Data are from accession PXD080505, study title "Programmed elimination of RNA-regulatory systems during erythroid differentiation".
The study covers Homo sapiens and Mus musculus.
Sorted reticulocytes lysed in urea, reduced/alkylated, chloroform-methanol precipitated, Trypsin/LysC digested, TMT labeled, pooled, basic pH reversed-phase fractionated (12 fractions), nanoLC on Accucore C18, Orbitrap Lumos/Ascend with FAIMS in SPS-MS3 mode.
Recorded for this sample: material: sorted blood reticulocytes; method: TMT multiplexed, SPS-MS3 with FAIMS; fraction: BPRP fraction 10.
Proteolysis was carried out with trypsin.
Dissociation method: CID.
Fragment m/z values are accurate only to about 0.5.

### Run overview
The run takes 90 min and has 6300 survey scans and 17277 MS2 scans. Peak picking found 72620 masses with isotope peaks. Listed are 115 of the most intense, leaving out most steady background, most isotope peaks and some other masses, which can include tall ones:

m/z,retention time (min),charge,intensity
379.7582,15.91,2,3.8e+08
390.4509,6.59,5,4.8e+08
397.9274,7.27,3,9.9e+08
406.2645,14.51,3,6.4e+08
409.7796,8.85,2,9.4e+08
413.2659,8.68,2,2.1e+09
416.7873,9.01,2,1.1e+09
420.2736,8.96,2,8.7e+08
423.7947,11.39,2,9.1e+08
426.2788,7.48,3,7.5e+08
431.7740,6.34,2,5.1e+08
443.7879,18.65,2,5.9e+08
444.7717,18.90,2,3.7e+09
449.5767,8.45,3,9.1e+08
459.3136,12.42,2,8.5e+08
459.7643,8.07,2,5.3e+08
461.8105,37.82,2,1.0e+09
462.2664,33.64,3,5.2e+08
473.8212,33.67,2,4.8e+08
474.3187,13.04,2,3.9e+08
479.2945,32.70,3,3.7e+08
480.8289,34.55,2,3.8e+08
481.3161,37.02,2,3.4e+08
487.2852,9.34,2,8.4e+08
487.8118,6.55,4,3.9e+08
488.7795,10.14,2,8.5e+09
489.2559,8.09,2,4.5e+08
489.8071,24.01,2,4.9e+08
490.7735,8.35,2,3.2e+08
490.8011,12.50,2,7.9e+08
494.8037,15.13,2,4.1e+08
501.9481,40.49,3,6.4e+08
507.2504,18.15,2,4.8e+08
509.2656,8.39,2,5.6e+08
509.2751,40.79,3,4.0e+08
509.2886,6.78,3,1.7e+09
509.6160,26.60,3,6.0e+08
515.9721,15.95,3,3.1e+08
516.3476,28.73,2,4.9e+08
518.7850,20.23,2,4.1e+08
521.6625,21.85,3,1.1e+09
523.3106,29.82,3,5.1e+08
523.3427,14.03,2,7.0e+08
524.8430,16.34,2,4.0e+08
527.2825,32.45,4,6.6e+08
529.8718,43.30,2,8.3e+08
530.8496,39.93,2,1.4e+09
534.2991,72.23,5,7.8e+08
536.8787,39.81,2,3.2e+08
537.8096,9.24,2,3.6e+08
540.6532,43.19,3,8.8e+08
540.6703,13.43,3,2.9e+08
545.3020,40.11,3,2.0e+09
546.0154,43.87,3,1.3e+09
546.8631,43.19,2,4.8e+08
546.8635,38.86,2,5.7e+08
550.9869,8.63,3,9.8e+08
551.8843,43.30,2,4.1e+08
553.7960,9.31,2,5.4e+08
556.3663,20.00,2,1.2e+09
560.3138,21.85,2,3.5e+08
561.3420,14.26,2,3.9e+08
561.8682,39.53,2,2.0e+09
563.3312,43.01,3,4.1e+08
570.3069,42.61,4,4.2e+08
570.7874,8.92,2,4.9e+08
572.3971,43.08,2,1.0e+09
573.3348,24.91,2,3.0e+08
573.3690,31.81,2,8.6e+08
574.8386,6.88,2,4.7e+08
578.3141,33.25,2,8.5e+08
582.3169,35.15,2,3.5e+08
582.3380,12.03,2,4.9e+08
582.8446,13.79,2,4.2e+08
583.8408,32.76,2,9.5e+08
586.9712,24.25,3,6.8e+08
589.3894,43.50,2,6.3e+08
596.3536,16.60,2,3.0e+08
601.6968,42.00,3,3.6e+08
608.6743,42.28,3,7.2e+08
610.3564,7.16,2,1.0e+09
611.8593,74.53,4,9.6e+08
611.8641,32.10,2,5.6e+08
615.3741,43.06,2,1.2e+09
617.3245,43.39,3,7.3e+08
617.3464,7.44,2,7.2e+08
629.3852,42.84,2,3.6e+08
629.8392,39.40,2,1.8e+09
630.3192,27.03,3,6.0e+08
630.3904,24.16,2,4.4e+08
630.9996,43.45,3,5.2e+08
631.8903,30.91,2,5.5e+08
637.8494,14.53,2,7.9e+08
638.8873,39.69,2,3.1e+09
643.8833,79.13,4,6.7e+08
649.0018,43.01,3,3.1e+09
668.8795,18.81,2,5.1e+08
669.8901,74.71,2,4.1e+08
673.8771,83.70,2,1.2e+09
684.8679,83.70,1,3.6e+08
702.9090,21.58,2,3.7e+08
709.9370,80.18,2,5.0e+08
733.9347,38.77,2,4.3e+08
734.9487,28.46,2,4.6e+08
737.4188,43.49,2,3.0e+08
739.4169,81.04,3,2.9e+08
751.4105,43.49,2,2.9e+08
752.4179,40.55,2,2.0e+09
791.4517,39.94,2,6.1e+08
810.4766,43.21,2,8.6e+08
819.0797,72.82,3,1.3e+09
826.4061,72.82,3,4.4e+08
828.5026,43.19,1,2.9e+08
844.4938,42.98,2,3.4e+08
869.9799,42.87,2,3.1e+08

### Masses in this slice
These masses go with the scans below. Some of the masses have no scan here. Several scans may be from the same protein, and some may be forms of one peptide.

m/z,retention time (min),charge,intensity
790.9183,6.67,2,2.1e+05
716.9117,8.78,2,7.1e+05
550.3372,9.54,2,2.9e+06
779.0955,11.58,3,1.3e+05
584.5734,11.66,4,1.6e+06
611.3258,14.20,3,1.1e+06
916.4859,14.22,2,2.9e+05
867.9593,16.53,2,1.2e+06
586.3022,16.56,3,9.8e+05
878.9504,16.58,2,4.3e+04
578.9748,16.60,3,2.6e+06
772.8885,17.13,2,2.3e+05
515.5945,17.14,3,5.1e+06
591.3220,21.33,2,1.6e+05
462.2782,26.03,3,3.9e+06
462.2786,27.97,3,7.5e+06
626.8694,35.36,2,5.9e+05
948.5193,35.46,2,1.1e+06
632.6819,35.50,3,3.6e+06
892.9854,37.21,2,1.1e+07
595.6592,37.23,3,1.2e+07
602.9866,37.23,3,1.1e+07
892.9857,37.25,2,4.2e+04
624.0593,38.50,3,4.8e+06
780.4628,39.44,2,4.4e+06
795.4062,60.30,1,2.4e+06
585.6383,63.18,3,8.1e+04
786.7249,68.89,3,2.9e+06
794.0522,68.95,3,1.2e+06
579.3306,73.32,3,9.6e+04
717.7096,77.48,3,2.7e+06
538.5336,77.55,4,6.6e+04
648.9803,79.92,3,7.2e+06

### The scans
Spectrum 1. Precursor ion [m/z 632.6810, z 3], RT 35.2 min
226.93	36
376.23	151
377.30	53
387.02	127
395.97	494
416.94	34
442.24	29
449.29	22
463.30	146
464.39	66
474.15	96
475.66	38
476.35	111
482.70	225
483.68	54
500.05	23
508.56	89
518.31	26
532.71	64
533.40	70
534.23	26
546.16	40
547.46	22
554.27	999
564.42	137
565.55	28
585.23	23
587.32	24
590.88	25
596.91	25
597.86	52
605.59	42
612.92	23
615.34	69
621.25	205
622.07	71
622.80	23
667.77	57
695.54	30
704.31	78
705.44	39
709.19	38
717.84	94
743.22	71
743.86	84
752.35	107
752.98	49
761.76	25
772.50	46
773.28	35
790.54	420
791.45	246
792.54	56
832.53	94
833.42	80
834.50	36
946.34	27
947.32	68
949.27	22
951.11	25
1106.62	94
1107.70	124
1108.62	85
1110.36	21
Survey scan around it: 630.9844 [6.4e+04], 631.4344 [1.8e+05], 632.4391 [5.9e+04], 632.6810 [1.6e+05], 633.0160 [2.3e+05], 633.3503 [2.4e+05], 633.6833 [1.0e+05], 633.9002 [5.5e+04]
Proposed peptide: [TMT6plex]-VIYVQNC[Carbamidomethyl]PETSK[TMT6plex]
Match probability: 0.99
Protein: E3 ubiquitin-protein ligase MARCHF8 (Marchf8, Q9DBD2)
Assignments:
376.23 → y1
463.30 → y2
564.42 → y3
790.54 → y5
395.97 → y5++
475.66 → y6++
532.71 → y7++
596.91 → y8++
832.53 → b5
474.15 → b6++
1106.62 → b7
554.27 → b7++
717.84 → b10++
772.50 → y5-H2O
377.30 → y1 M+1
565.55 → y3 M+1
791.45 → y5 M+1

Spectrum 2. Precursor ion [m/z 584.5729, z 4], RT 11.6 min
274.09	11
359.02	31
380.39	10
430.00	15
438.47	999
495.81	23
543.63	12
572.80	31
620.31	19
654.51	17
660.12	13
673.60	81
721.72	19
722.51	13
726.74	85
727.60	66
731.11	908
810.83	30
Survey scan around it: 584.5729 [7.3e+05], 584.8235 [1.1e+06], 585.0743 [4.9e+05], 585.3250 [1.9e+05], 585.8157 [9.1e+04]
Proposed peptide: [TMT6plex]-EK[TMT6plex]PATTGSDDVRDEK[TMT6plex]
Match probability: 0.99
Protein: Glucose-6-phosphate 1-dehydrogenase X (G6pdx, Q00612)
Assignments:
438.47 → y5++
495.81 → y6++
726.74 → y11++
810.83 → y13++
673.60 → b9++
731.11 → b10++

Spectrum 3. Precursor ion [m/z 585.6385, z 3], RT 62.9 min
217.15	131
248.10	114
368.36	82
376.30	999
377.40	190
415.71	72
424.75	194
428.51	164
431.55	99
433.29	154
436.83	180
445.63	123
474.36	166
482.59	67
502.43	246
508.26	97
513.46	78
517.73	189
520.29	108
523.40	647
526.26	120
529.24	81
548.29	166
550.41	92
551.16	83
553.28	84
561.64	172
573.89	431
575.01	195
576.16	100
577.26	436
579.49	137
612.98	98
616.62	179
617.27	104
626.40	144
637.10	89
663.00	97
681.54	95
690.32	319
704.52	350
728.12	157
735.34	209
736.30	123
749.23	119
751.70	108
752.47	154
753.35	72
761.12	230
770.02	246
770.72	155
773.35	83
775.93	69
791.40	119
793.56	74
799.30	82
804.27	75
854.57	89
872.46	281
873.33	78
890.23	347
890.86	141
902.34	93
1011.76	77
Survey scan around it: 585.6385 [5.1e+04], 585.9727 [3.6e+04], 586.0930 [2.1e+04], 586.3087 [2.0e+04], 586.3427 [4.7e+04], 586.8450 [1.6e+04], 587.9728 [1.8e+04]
Proposed peptide: SELTDSASVLDNFK[TMT6plex]
Match probability: 0.99
Protein: Striatin (Strn, O55106)
Assignments:
376.30 → y1
523.40 → y2
752.47 → y4
433.29 → y5++
526.26 → y7++
663.00 → y10++
770.02 → y12++
217.15 → b2
791.40 → b8
890.23 → b9
502.43 → b10++
690.32 → b13++
681.54 → b13-H2O++
704.52 → b7 or y11-H2O++
377.40 → y1 M+1
753.35 → y4 M+1

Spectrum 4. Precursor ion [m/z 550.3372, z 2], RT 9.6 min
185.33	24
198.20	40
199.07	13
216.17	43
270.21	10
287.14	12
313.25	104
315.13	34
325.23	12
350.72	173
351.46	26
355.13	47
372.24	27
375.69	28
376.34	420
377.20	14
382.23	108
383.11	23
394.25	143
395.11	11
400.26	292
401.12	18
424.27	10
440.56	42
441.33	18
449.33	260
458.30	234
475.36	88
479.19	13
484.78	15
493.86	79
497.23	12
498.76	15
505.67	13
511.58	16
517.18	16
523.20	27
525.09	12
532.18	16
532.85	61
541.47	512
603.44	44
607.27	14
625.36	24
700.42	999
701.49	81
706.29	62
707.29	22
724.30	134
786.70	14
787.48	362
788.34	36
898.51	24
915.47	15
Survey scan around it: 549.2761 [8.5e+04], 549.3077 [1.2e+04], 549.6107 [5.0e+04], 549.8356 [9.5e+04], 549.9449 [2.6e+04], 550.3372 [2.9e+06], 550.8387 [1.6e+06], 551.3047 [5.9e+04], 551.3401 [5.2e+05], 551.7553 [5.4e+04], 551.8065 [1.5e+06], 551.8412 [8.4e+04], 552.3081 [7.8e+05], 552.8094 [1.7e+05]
Proposed peptide: LAQSPQVK[TMT6plex]
Match probability: 0.99
Protein: Trifunctional purine biosynthetic protein adenosine-3 (Gart, Q64737)
Assignments:
376.34 → y1
475.36 → y2
603.44 → y3
700.42 → y4
350.72 → y4++
787.48 → y5
394.25 → y5++
493.86 → y7++
185.33 → b2
313.25 → b3
400.26 → b4
625.36 → b6
724.30 → b7
898.51 → y6-NH3
449.33 → y6-H2O++
382.23 → b4-H2O
706.29 → b7-H2O
372.24 → a4
458.30 → y2-NH3 or y6++
541.47 → prec-H2O++
377.20 → y1 M+1
383.11 → b4-H2O M+1
401.12 → b4 M+1
701.49 → y4 M+1
707.29 → b7-H2O M+1
788.34 → y5 M+1

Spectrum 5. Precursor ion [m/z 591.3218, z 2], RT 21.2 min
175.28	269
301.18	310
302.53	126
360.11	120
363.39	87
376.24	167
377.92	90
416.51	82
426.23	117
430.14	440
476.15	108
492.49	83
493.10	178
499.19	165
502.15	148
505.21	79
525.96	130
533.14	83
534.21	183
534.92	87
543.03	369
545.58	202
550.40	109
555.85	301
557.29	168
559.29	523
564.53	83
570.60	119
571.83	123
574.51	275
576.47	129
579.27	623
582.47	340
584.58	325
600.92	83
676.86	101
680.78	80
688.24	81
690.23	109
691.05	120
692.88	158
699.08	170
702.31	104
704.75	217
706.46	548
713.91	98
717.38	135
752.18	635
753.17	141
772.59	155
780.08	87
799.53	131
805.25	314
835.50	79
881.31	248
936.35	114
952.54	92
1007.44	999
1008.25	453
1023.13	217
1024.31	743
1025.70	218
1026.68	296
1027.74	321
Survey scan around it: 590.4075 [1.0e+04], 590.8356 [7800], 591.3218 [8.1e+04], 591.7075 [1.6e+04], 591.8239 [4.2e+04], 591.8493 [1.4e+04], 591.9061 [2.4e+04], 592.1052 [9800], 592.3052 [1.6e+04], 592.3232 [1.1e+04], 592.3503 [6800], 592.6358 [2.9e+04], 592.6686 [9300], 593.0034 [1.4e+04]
Proposed peptide: [TMT6plex]-AELYVSDR
Match probability: 0.98
Protein: Asparagine--tRNA ligase, cytoplasmic (Nars1, Q8BP47)
Assignments:
476.15 → y4
752.18 → y6
881.31 → y7
301.18 → b1
430.14 → b2
543.03 → b3
706.46 → b4
805.25 → b5
1007.44 → b7
360.11 → y3-NH3
688.24 → b4-H2O
582.47 → prec-H2O++
753.17 → y6 M+1
1008.25 → b7 M+1

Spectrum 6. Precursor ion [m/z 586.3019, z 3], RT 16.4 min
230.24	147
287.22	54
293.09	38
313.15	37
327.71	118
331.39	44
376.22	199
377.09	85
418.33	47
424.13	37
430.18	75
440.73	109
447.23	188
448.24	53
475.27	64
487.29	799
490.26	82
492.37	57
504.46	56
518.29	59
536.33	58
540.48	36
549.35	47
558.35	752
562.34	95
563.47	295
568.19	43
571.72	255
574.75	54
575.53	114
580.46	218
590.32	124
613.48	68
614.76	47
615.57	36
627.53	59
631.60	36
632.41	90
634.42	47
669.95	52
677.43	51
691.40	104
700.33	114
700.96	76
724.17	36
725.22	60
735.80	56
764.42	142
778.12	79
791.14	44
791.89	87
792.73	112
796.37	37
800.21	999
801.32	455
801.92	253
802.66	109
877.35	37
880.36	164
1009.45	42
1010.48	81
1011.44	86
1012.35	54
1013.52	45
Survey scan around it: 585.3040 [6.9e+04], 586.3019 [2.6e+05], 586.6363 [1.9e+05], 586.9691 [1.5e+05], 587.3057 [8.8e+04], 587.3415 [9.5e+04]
Proposed peptide: [TMT6plex]-GMGDSTVPEQQK[TMT6plex] and a sodium ion in place of a proton (+21.982 Da), position not fixed by the fragments
Match probability: 0.90
Protein: Carnitine O-acetyltransferase (Crat, P47934)
Assignments:
376.22 → y1
504.46 → y2
632.41 → y3
880.36 → y5
440.73 → y5++
490.26 → y6++
735.80 → y11++
287.22 → b1
418.33 → b2
475.27 → b3
590.32 → b4
677.43 → b5
877.35 → b7
563.47 → b9++
691.40 → b11++
575.53 → y8-H2O++
447.23 → a3
562.34 → a4
487.29 → y2-NH3 or b8++
580.46 → prec-H2O+++

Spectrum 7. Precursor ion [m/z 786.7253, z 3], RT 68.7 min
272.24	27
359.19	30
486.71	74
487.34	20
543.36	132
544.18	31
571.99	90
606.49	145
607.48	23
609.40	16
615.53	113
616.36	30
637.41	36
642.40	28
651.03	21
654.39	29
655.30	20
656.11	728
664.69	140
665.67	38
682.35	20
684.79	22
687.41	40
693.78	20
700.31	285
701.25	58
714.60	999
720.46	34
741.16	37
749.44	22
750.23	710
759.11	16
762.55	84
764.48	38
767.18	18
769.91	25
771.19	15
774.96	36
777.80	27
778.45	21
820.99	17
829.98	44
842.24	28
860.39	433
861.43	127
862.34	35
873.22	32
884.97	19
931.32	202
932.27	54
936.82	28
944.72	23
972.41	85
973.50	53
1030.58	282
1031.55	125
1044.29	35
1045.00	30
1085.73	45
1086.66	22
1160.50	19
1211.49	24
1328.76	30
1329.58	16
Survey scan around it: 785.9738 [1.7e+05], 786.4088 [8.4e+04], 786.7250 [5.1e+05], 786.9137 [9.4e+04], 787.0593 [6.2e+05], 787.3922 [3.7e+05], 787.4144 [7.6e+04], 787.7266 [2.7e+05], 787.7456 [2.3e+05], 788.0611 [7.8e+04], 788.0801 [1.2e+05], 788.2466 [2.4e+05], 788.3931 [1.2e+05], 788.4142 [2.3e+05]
Proposed peptide: [TMT6plex]-QEEAWVIGSVVAC[Carbamidomethyl]PEDSPR
Match probability: 0.99
Protein: Trifunctional purine biosynthetic protein adenosine-3 (Gart, Q64737)
Assignments:
272.24 → y2
359.19 → y3
700.31 → y6
860.39 → y7
931.32 → y8
1030.58 → y9
637.41 → y12++
693.78 → y13++
936.82 → y17++
487.34 → b2
687.41 → b4
972.41 → b6
1085.73 → b7
543.36 → b7++
571.99 → b8++
615.53 → b9++
1328.76 → b10
664.69 → b10++
714.60 → b11++
750.23 → b12++
829.98 → b13++
1044.29 → b17++
606.49 → b9-H2O++
656.11 → b10-H2O++
701.25 → y6 M+1
861.43 → y7 M+1
932.27 → y8 M+1
973.50 → b6 M+1
1031.55 → y9 M+1
1086.66 → b7 M+1
1329.58 → b10 M+1

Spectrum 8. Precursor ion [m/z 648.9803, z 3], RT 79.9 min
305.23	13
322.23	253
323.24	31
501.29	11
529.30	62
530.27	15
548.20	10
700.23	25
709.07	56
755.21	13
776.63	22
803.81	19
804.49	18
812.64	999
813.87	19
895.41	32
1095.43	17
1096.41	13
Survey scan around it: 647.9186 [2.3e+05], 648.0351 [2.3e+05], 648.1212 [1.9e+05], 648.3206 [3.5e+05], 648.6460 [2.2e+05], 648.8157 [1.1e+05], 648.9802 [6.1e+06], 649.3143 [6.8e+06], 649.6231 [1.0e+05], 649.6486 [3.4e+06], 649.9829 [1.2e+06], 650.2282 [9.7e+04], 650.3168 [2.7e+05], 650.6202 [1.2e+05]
Proposed peptide: no confident match

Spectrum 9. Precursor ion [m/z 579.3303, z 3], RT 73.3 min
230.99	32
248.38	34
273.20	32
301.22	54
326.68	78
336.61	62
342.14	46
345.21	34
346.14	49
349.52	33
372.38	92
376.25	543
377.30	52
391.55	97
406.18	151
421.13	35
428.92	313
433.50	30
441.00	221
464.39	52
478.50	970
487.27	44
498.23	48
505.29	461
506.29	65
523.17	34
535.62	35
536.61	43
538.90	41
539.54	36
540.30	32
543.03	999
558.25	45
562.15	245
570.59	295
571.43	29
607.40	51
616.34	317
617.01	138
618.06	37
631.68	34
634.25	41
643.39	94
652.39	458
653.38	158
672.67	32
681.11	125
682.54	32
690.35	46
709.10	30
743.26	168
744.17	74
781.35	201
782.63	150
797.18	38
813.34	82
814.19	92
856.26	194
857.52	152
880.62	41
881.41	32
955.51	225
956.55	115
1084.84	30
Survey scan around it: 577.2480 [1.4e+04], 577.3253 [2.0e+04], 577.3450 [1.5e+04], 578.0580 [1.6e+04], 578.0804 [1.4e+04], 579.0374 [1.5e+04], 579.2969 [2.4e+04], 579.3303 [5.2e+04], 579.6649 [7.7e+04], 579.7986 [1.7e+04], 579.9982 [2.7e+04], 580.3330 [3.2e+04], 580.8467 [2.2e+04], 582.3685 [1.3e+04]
Proposed peptide: [TMT6plex]-QQWALVEFEK[TMT6plex]
Match probability: 0.99
Protein: Selenocysteine-specific elongation factor (Eefsec, Q9JHW4)
Assignments:
376.25 → y1
505.29 → y2
652.39 → y3
326.68 → y3++
781.35 → y4
441.00 → y5++
743.26 → b4
372.38 → b4++
428.92 → b5++
955.51 → b6
478.50 → b6++
543.03 → b7++
616.34 → b8++
487.27 → y2-H2O
681.11 → b9++ or y9-H2O++
377.30 → y1 M+1
506.29 → y2 M+1
653.38 → y3 M+1
744.17 → b4 M+1
956.55 → b6 M+1

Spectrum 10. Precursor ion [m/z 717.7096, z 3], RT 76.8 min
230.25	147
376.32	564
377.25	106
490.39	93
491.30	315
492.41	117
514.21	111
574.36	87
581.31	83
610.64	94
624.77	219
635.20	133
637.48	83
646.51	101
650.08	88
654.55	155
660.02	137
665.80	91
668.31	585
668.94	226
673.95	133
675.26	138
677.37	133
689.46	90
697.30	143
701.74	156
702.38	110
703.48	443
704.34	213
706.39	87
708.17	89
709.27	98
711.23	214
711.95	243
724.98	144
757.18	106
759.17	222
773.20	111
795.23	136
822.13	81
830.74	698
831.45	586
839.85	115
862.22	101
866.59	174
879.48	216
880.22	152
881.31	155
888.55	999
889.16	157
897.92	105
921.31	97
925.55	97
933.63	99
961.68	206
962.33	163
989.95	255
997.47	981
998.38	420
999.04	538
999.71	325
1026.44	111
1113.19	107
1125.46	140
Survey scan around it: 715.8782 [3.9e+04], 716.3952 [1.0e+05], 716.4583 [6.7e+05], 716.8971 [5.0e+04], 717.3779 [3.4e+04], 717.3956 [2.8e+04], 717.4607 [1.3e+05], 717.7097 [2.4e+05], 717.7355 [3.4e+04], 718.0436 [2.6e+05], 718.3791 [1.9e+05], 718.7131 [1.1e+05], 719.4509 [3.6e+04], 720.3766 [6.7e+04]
Proposed peptide: [TMT6plex]-YNQPFFVTSLPDDK[TMT6plex] plus a sodium ion in place of a proton (+21.982 Da), site not determined
Match probability: 0.90
Protein: Tripeptidyl-peptidase 2 (Tpp2, Q64514)
Assignments:
376.32 → y1
491.30 → y2
925.55 → y6
759.17 → y11++
880.22 → y13++
635.20 → b3
879.48 → b5
830.74 → b12++
888.55 → b13++
822.13 → b12-H2O++
1026.44 → y7 or b6
1125.46 → b7 or y8
711.95 → prec-H2O+++
377.25 → y1 M+1
492.41 → y2 M+1

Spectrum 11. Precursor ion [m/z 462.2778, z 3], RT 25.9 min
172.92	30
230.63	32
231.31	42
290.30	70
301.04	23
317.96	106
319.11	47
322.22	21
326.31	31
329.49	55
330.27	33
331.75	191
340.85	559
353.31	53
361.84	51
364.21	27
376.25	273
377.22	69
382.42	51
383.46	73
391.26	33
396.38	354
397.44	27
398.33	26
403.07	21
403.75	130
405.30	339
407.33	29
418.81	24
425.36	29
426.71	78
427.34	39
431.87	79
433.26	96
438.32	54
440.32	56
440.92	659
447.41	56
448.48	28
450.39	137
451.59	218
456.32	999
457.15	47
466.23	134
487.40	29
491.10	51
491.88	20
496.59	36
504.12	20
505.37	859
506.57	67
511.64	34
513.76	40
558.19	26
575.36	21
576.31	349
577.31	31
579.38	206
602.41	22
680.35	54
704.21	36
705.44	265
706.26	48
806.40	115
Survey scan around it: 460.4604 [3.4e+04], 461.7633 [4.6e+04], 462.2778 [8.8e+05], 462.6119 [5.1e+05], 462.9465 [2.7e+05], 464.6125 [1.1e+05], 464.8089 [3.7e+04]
Proposed peptide: [TMT6plex]-HVITAEEK[TMT6plex]
Match probability: 0.80
Competing matches: [TMT6plex]-VHLETAEK[TMT6plex] (0.10)
Different peptides fit this precursor.
Protein: Cell adhesion molecule-related/down-regulated by oncogenes (Cdon, Q32MD9), if the peptide is right
Assignments, assuming the first:
376.25 → y1
317.96 → y3++
705.44 → y4
353.31 → y4++
806.40 → y5
403.75 → y5++
466.23 → b2
579.38 → b3
680.35 → b4
340.85 → b4++
440.92 → b6++
331.75 → b4-H2O++
438.32 → a2
505.37 → y2 or b7++
456.32 → prec-H2O+++
377.22 → y1 M+1
706.26 → y4 M+1

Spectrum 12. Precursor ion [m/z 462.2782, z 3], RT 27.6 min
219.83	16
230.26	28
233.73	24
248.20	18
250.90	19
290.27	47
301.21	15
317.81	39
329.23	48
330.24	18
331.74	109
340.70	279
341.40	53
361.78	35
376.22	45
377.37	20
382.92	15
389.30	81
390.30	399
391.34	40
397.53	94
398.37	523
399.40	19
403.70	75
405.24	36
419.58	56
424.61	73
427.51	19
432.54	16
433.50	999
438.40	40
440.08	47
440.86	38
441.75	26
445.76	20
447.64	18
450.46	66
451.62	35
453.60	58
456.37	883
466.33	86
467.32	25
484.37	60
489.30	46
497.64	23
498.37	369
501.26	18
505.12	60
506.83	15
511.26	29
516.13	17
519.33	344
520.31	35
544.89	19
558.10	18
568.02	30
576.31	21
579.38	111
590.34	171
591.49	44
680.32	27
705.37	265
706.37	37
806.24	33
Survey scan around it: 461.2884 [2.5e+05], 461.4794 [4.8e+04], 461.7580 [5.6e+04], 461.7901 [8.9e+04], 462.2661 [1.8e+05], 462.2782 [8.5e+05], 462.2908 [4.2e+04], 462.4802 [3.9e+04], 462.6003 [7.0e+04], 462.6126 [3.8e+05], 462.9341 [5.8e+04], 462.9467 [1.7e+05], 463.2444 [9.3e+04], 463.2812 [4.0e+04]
Proposed peptide: [TMT6plex]-HVITAEEK[TMT6plex]
Match probability: 0.75
Competing matches: [TMT6plex]-VHLETAEK[TMT6plex] (0.15)
Different peptides fit this precursor.
Protein: Cell adhesion molecule-related/down-regulated by oncogenes (Cdon, Q32MD9), if the peptide is right
Assignments, assuming the first:
705.37 → y4
403.70 → y5++
466.33 → b2
579.38 → b3
680.32 → b4
340.70 → b4++
331.74 → b4-H2O++
456.37 → prec-H2O+++
467.32 → b2 M+1
706.37 → y4 M+1

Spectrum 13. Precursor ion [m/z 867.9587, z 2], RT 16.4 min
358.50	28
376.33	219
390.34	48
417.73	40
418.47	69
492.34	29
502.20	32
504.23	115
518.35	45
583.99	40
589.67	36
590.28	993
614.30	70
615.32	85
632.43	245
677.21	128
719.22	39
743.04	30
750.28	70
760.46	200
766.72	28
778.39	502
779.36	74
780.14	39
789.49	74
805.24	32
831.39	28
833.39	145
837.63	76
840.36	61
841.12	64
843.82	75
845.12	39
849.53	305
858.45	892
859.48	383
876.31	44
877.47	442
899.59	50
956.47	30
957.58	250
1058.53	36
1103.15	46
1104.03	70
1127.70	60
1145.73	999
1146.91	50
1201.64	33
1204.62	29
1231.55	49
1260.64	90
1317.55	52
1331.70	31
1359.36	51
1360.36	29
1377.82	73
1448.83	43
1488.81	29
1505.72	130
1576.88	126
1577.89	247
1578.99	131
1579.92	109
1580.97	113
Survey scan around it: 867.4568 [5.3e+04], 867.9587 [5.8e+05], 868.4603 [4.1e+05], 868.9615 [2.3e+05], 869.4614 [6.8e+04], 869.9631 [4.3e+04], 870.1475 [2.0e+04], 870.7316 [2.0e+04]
Against scan 6, this peptide measures about 21.98 Da lighter. Recurring here: that scan's b4, b5, b7, y1, y2 and y3. Shifted by that mass: scan 6's y5 to 858.45.
Proposed peptide: [TMT6plex]-GMGDSTVPEQQK[TMT6plex]
Match probability: 0.99
Protein: Carnitine O-acetyltransferase (Crat, P47934)
Assignments:
376.33 → y1
504.23 → y2
632.43 → y3
858.45 → y5
957.58 → y6
1058.53 → y7
1145.73 → y8
1260.64 → y9
1448.83 → y11
590.28 → b4
677.21 → b5
778.39 → b6
877.47 → b7
1231.55 → b10
615.32 → y3-NH3
1127.70 → y8-H2O
760.46 → b6-H2O
956.47 → b8-H2O
390.34 → a2
1331.70 → a11
779.36 → b6 M+1
1146.91 → y8 M+1

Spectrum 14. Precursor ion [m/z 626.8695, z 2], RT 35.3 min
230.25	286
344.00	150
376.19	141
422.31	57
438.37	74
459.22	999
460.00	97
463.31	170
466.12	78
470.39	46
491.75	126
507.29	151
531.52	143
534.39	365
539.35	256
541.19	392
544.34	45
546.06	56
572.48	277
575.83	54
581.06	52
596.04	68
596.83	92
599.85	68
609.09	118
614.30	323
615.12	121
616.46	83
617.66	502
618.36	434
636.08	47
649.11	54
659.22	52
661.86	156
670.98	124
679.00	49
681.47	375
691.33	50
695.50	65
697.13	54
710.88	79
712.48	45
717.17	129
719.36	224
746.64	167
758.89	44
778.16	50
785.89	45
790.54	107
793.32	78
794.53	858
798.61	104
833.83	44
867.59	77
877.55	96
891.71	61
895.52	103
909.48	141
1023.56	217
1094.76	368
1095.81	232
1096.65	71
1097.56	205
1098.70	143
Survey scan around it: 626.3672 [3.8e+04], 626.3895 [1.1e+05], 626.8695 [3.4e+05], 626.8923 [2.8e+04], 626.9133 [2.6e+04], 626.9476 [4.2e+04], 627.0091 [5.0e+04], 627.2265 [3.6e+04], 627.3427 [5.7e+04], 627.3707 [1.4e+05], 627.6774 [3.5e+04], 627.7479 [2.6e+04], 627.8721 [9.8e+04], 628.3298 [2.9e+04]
Proposed peptide: [TMT6plex]-NDLFASK[TMT6plex]
Match probability: 0.99
Protein: Aftiphilin (Aftph, Q80WT5)
Assignments:
376.19 → y1
463.31 → y2
534.39 → y3
681.47 → y4
794.53 → y5
909.48 → y6
459.22 → b2
719.36 → b4
790.54 → b5
877.55 → b6
544.34 → a3
691.33 → a4
617.66 → prec-H2O++

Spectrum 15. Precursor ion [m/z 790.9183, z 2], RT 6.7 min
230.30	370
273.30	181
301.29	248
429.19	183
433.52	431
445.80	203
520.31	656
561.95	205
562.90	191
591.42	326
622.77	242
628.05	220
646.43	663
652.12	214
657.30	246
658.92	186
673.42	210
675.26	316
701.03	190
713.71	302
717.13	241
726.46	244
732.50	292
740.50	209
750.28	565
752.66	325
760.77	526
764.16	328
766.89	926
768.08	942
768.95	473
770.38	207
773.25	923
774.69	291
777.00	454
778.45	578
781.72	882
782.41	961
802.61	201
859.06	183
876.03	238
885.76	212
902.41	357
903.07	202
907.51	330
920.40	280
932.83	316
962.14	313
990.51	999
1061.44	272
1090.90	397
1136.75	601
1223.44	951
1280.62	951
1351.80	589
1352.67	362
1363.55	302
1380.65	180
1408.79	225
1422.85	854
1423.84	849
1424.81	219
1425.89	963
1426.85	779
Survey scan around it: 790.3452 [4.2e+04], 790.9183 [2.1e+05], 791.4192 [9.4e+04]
Proposed peptide: [TMT6plex]-AGSSEQSNASGK[TMT6plex]
Match probability: 0.99
Protein: Ribosome quality control complex subunit TCF25 (Tcf25, Q8R3L2)
Assignments:
433.52 → y2
520.31 → y3
591.42 → y4
920.40 → y7
1136.75 → y9
1223.44 → y10
1280.62 → y11
301.29 → b1
990.51 → b8
1061.44 → b9
273.30 → a1
781.72 → prec-H2O++

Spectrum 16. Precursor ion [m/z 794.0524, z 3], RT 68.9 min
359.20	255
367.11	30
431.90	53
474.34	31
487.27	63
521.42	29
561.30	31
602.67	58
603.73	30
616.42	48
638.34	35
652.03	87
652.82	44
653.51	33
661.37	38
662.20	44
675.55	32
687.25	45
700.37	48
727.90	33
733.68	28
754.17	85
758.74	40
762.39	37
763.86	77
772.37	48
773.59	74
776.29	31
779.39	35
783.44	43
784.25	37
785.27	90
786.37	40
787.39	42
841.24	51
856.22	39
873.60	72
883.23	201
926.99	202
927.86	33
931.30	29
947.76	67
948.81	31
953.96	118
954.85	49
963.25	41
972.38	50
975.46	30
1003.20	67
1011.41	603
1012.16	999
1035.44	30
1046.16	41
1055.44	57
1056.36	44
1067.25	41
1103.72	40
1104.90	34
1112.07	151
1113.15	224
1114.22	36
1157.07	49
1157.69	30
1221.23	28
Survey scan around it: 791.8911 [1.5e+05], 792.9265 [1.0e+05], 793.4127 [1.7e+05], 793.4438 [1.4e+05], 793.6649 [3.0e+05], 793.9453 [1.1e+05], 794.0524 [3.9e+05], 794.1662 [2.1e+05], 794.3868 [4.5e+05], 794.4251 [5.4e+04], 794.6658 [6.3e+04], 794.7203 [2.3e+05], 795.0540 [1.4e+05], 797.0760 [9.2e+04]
Proposed peptide: no reliable match

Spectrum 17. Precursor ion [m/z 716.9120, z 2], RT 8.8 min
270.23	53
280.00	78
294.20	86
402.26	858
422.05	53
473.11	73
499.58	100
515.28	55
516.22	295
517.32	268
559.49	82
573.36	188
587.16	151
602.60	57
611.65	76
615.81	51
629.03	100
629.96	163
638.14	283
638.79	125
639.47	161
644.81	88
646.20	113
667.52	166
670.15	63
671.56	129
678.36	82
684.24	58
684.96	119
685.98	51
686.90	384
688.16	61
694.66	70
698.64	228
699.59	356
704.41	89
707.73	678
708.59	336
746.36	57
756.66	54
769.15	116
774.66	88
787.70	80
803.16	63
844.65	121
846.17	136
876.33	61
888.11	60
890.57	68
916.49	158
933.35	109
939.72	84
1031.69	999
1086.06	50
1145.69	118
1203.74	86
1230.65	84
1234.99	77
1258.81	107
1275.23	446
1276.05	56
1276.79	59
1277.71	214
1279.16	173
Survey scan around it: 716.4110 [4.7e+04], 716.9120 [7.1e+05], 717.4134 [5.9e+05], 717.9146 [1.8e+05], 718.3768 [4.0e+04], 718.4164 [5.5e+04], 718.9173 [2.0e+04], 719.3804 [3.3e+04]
Proposed peptide: [TMT6plex]-K[TMT6plex]EAEDNLR
Match probability: 0.70
Competing matches: [TMT6plex]-K[TMT6plex]EAEDNIR (0.25)
Leucine and isoleucine cannot be told apart here.
Protein: Asparagine--tRNA ligase, cytoplasmic (Nars1, Q8BP47) (or a close relative)
Assignments, assuming the first:
402.26 → y3
646.20 → y5
846.17 → y7
787.70 → b3
916.49 → b4
1031.69 → b5
1145.69 → b6
573.36 → b6++
1258.81 → b7
629.96 → b7++
270.23 → y2-H2O
698.64 → b2-H2O
699.59 → b2-NH3
559.49 → a1
707.73 → prec-H2O++

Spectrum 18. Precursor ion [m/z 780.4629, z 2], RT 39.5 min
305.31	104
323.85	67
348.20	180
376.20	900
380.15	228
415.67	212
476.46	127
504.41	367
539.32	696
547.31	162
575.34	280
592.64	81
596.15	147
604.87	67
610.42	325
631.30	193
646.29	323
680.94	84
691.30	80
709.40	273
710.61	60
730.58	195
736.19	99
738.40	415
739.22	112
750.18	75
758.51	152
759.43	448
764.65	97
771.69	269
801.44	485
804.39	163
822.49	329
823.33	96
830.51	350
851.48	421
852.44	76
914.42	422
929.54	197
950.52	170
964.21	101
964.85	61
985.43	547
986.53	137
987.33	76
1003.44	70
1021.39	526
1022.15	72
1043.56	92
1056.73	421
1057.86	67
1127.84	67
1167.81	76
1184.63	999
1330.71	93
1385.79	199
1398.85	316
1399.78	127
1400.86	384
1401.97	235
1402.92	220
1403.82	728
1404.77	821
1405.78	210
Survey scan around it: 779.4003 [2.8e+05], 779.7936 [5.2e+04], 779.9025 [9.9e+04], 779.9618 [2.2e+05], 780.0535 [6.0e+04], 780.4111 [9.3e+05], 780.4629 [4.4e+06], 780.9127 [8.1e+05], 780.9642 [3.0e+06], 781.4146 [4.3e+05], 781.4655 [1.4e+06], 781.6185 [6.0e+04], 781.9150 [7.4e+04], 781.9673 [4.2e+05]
Proposed peptide: not identified

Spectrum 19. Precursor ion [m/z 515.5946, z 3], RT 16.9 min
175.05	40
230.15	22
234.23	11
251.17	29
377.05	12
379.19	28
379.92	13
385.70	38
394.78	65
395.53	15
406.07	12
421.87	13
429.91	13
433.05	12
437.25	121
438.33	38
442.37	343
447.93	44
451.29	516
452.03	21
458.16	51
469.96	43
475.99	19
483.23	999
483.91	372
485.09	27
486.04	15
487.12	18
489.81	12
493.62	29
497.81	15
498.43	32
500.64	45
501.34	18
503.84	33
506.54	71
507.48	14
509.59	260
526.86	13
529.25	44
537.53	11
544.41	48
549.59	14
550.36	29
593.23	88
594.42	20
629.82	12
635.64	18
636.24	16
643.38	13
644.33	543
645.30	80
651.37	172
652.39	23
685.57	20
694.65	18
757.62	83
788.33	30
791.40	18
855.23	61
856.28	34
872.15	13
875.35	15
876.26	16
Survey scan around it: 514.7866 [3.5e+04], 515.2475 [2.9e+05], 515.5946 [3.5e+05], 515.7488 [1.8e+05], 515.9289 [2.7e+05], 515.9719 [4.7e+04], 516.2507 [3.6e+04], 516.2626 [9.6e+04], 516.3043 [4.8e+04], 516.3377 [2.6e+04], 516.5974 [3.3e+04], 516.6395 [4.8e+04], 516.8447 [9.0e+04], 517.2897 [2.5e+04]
Proposed peptide: [TMT6plex]-LDADIHTNTC[Carbamidomethyl]R
Match probability: 0.99
Protein: Selenocysteine-specific elongation factor (Eefsec, Q9JHW4)
Assignments:
175.05 → y1
550.36 → y4
651.37 → y5
788.33 → y6
394.78 → y6++
451.29 → y7++
544.41 → y9++
458.16 → b2
529.25 → b3
644.33 → b4
757.62 → b5
379.19 → b5++
447.93 → b6++
498.43 → b7++
442.37 → y7-H2O++
593.23 → y10-NH3++ or y10-H2O++
509.59 → prec-H2O+++
645.30 → b4 M+1
652.39 → y5 M+1

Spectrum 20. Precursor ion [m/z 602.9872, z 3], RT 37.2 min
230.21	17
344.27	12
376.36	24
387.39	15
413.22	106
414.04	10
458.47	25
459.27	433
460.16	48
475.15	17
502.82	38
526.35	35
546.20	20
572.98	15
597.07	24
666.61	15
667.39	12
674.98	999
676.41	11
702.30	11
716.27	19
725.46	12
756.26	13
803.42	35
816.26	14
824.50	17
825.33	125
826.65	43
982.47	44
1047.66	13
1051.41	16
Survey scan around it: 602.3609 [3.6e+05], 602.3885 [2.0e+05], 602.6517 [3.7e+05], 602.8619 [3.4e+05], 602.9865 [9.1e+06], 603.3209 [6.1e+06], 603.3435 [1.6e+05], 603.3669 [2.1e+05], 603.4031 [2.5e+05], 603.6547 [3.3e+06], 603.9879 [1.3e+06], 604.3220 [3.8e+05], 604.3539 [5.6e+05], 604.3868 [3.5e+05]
Proposed peptide: unassigned

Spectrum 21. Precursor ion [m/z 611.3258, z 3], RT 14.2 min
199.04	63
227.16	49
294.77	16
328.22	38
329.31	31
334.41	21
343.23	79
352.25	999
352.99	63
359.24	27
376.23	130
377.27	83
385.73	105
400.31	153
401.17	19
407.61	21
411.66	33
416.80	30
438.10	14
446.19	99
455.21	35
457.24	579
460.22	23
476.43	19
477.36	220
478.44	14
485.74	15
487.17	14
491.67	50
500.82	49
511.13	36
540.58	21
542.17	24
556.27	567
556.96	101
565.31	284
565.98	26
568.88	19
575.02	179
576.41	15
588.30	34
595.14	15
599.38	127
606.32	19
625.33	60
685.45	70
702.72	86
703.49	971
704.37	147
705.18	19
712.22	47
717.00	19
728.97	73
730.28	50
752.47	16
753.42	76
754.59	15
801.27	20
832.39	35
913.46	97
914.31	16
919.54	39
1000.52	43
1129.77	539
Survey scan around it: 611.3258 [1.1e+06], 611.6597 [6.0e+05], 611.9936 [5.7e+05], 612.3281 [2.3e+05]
Proposed peptide: [TMT6plex]-VAPQQC[Carbamidomethyl]SEPETK[TMT6plex]
Match probability: 0.99
Protein: Rab-like protein 6 (Rabl6, Q5U3K5)
Assignments:
376.23 → y1
477.36 → y2
703.49 → y4
352.25 → y4++
832.39 → y5
416.80 → y5++
919.54 → y6
400.31 → b2
625.33 → b4
753.42 → b5
913.46 → b6
457.24 → b6++
1000.52 → b7
500.82 → b7++
565.31 → b8++
728.97 → b11++
359.24 → y1-NH3
588.30 → y3-H2O
685.45 → y4-H2O
556.27 → b8-H2O++
401.17 → b2 M+1
478.44 → y2 M+1
704.37 → y4 M+1
754.59 → b5 M+1
914.31 → b6 M+1

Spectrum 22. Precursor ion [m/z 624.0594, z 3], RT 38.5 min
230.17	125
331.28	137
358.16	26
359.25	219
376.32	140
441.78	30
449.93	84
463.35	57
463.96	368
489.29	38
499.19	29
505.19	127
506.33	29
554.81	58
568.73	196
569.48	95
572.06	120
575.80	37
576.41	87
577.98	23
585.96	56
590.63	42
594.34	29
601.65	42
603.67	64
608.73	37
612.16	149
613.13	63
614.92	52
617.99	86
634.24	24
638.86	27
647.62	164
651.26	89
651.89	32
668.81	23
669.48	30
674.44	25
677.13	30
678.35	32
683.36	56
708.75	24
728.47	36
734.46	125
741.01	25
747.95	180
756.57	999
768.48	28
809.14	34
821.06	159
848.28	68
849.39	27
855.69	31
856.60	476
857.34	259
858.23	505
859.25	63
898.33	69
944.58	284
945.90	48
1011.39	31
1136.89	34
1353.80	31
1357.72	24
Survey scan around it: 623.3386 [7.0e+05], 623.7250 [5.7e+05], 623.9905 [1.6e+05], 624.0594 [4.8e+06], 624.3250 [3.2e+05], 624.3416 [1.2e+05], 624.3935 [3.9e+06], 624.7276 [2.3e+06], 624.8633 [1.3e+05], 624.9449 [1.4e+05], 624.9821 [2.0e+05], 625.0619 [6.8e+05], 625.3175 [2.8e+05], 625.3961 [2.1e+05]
Proposed peptide: [TMT6plex]-EPLK[TMT6plex]PLSAAEK[TMT6plex]
Match probability: 0.99
Protein: Aftiphilin (Aftph, Q80WT5)
Assignments:
376.32 → y1
576.41 → y3
734.46 → y5
944.58 → y7
651.26 → y8++
756.57 → y10++
359.25 → b1
569.48 → b3
463.96 → b4++
1136.89 → b6
568.73 → b6++
747.95 → b10++
674.44 → b9-H2O++
331.28 → a1
647.62 → y4 or b8++

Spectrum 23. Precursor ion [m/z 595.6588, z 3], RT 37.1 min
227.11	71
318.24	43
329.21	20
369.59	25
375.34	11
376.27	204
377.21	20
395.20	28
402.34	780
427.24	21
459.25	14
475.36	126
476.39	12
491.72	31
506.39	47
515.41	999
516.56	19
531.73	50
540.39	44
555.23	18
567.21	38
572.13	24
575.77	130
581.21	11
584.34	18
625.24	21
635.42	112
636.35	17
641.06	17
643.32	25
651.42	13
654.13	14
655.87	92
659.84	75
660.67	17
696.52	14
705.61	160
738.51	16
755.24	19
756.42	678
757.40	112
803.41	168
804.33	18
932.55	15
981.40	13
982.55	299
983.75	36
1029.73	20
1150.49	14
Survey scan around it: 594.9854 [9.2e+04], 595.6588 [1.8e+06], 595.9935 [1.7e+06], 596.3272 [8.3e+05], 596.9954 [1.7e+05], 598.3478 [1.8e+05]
Proposed peptide: [TMT6plex]-NDPSLPEPAC[Carbamidomethyl]VK[TMT6plex]
Match probability: 0.99
Protein: Asparagine--tRNA ligase, cytoplasmic (Nars1, Q8BP47)
Assignments:
376.27 → y1
475.36 → y2
635.42 → y3
318.24 → y3++
803.41 → y5
402.34 → y5++
932.55 → y6
515.41 → y7++
572.13 → y8++
459.25 → b2
643.32 → b4
756.42 → b5
427.24 → b6++
982.55 → b7
491.72 → b7++
540.39 → b8++
575.77 → b9++
655.87 → b10++
705.61 → b11++
506.39 → y7-H2O++
625.24 → b4-H2O
377.21 → y1 M+1
476.39 → y2 M+1
636.35 → y3 M+1
757.40 → b5 M+1
804.33 → y5 M+1

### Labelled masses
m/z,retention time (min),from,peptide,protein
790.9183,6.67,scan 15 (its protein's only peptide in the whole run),[TMT6plex]-AGSSEQSNASGK[TMT6plex],Tcf25 (rests on one peptide)
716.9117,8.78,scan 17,[TMT6plex]-K[TMT6plex]EAEDNLR (I or L uncertain),Nars1 (or a close relative)
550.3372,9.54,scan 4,LAQSPQVK[TMT6plex],Gart
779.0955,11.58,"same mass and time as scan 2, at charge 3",[TMT6plex]-EK[TMT6plex]PATTGSDDVRDEK[TMT6plex],G6pdx
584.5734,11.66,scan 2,[TMT6plex]-EK[TMT6plex]PATTGSDDVRDEK[TMT6plex],G6pdx
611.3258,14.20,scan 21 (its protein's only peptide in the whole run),[TMT6plex]-VAPQQC[Carbamidomethyl]SEPETK[TMT6plex],Rabl6 (rests on one peptide)
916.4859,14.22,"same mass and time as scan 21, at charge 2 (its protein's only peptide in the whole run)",[TMT6plex]-VAPQQC[Carbamidomethyl]SEPETK[TMT6plex],Rabl6 (rests on one peptide)
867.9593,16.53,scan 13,[TMT6plex]-GMGDSTVPEQQK[TMT6plex],Crat
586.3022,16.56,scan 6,"[TMT6plex]-GMGDSTVPEQQK[TMT6plex], carrying a sodium ion in place of a proton (+21.982 Da) at an undetermined site",Crat
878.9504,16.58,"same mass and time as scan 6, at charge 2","[TMT6plex]-GMGDSTVPEQQK[TMT6plex], carrying a sodium ion in place of a proton (+21.982 Da) at an undetermined site",Crat
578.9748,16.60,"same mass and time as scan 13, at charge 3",[TMT6plex]-GMGDSTVPEQQK[TMT6plex],Crat
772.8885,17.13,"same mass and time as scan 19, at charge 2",[TMT6plex]-LDADIHTNTC[Carbamidomethyl]R,Eefsec
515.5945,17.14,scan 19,[TMT6plex]-LDADIHTNTC[Carbamidomethyl]R,Eefsec
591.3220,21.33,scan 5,[TMT6plex]-AELYVSDR,Nars1
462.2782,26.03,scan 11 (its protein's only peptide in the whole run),[TMT6plex]-HVITAEEK[TMT6plex] (uncertain),"Cdon, if the peptide is right (rests on one peptide)"
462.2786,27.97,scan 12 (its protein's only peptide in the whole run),[TMT6plex]-HVITAEEK[TMT6plex] (uncertain),"Cdon, if the peptide is right (rests on one peptide)"
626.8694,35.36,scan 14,[TMT6plex]-NDLFASK[TMT6plex],Aftph
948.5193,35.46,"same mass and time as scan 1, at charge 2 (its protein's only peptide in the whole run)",[TMT6plex]-VIYVQNC[Carbamidomethyl]PETSK[TMT6plex],Marchf8 (rests on one peptide)
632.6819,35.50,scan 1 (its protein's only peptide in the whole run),[TMT6plex]-VIYVQNC[Carbamidomethyl]PETSK[TMT6plex],Marchf8 (rests on one peptide)
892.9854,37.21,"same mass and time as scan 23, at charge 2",[TMT6plex]-NDPSLPEPAC[Carbamidomethyl]VK[TMT6plex],Nars1
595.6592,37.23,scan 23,[TMT6plex]-NDPSLPEPAC[Carbamidomethyl]VK[TMT6plex],Nars1
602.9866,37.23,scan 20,no label,-
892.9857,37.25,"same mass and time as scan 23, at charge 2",[TMT6plex]-NDPSLPEPAC[Carbamidomethyl]VK[TMT6plex],Nars1
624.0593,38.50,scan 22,[TMT6plex]-EPLK[TMT6plex]PLSAAEK[TMT6plex],Aftph
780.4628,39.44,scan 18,no label,-
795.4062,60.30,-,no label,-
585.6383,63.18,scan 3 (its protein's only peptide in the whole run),SELTDSASVLDNFK[TMT6plex],Strn (rests on one peptide)
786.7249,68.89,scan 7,[TMT6plex]-QEEAWVIGSVVAC[Carbamidomethyl]PEDSPR,Gart
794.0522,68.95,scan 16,no label,-
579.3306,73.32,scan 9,[TMT6plex]-QQWALVEFEK[TMT6plex],Eefsec
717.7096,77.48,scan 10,"[TMT6plex]-YNQPFFVTSLPDDK[TMT6plex], carrying a sodium ion in place of a proton (+21.982 Da) at an undetermined site",Tpp2
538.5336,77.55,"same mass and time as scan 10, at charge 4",[TMT6plex]-YNQPFFVTSLPDDK[TMT6plex] with a sodium ion in place of a proton (+21.982 Da); the site is not settled,Tpp2
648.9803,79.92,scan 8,no label,-

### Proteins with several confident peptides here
- Scans 4 and 7: 2 peptides of Trifunctional purine biosynthetic protein adenosine-3 (Gart, Q64737). These scans cover residues 21-28 and 757-775 of its 1010 residues.
- Scans 5, 17 and 23: 3 peptides of Asparagine--tRNA ligase, cytoplasmic (Nars1, Q8BP47). These scans cover residues 15-22, 94-101 and 116-127 of its 559 residues. 1 of the peptides could also come from a close relative.
- Scans 9 and 19: 2 peptides of Selenocysteine-specific elongation factor (Eefsec, Q9JHW4). These scans cover residues 396-405 and 420-430 of its 583 residues.
- Scans 14 and 22: 2 peptides of Aftiphilin (Aftph, Q80WT5). These scans cover residues 357-363 and 761-771 of its 931 residues.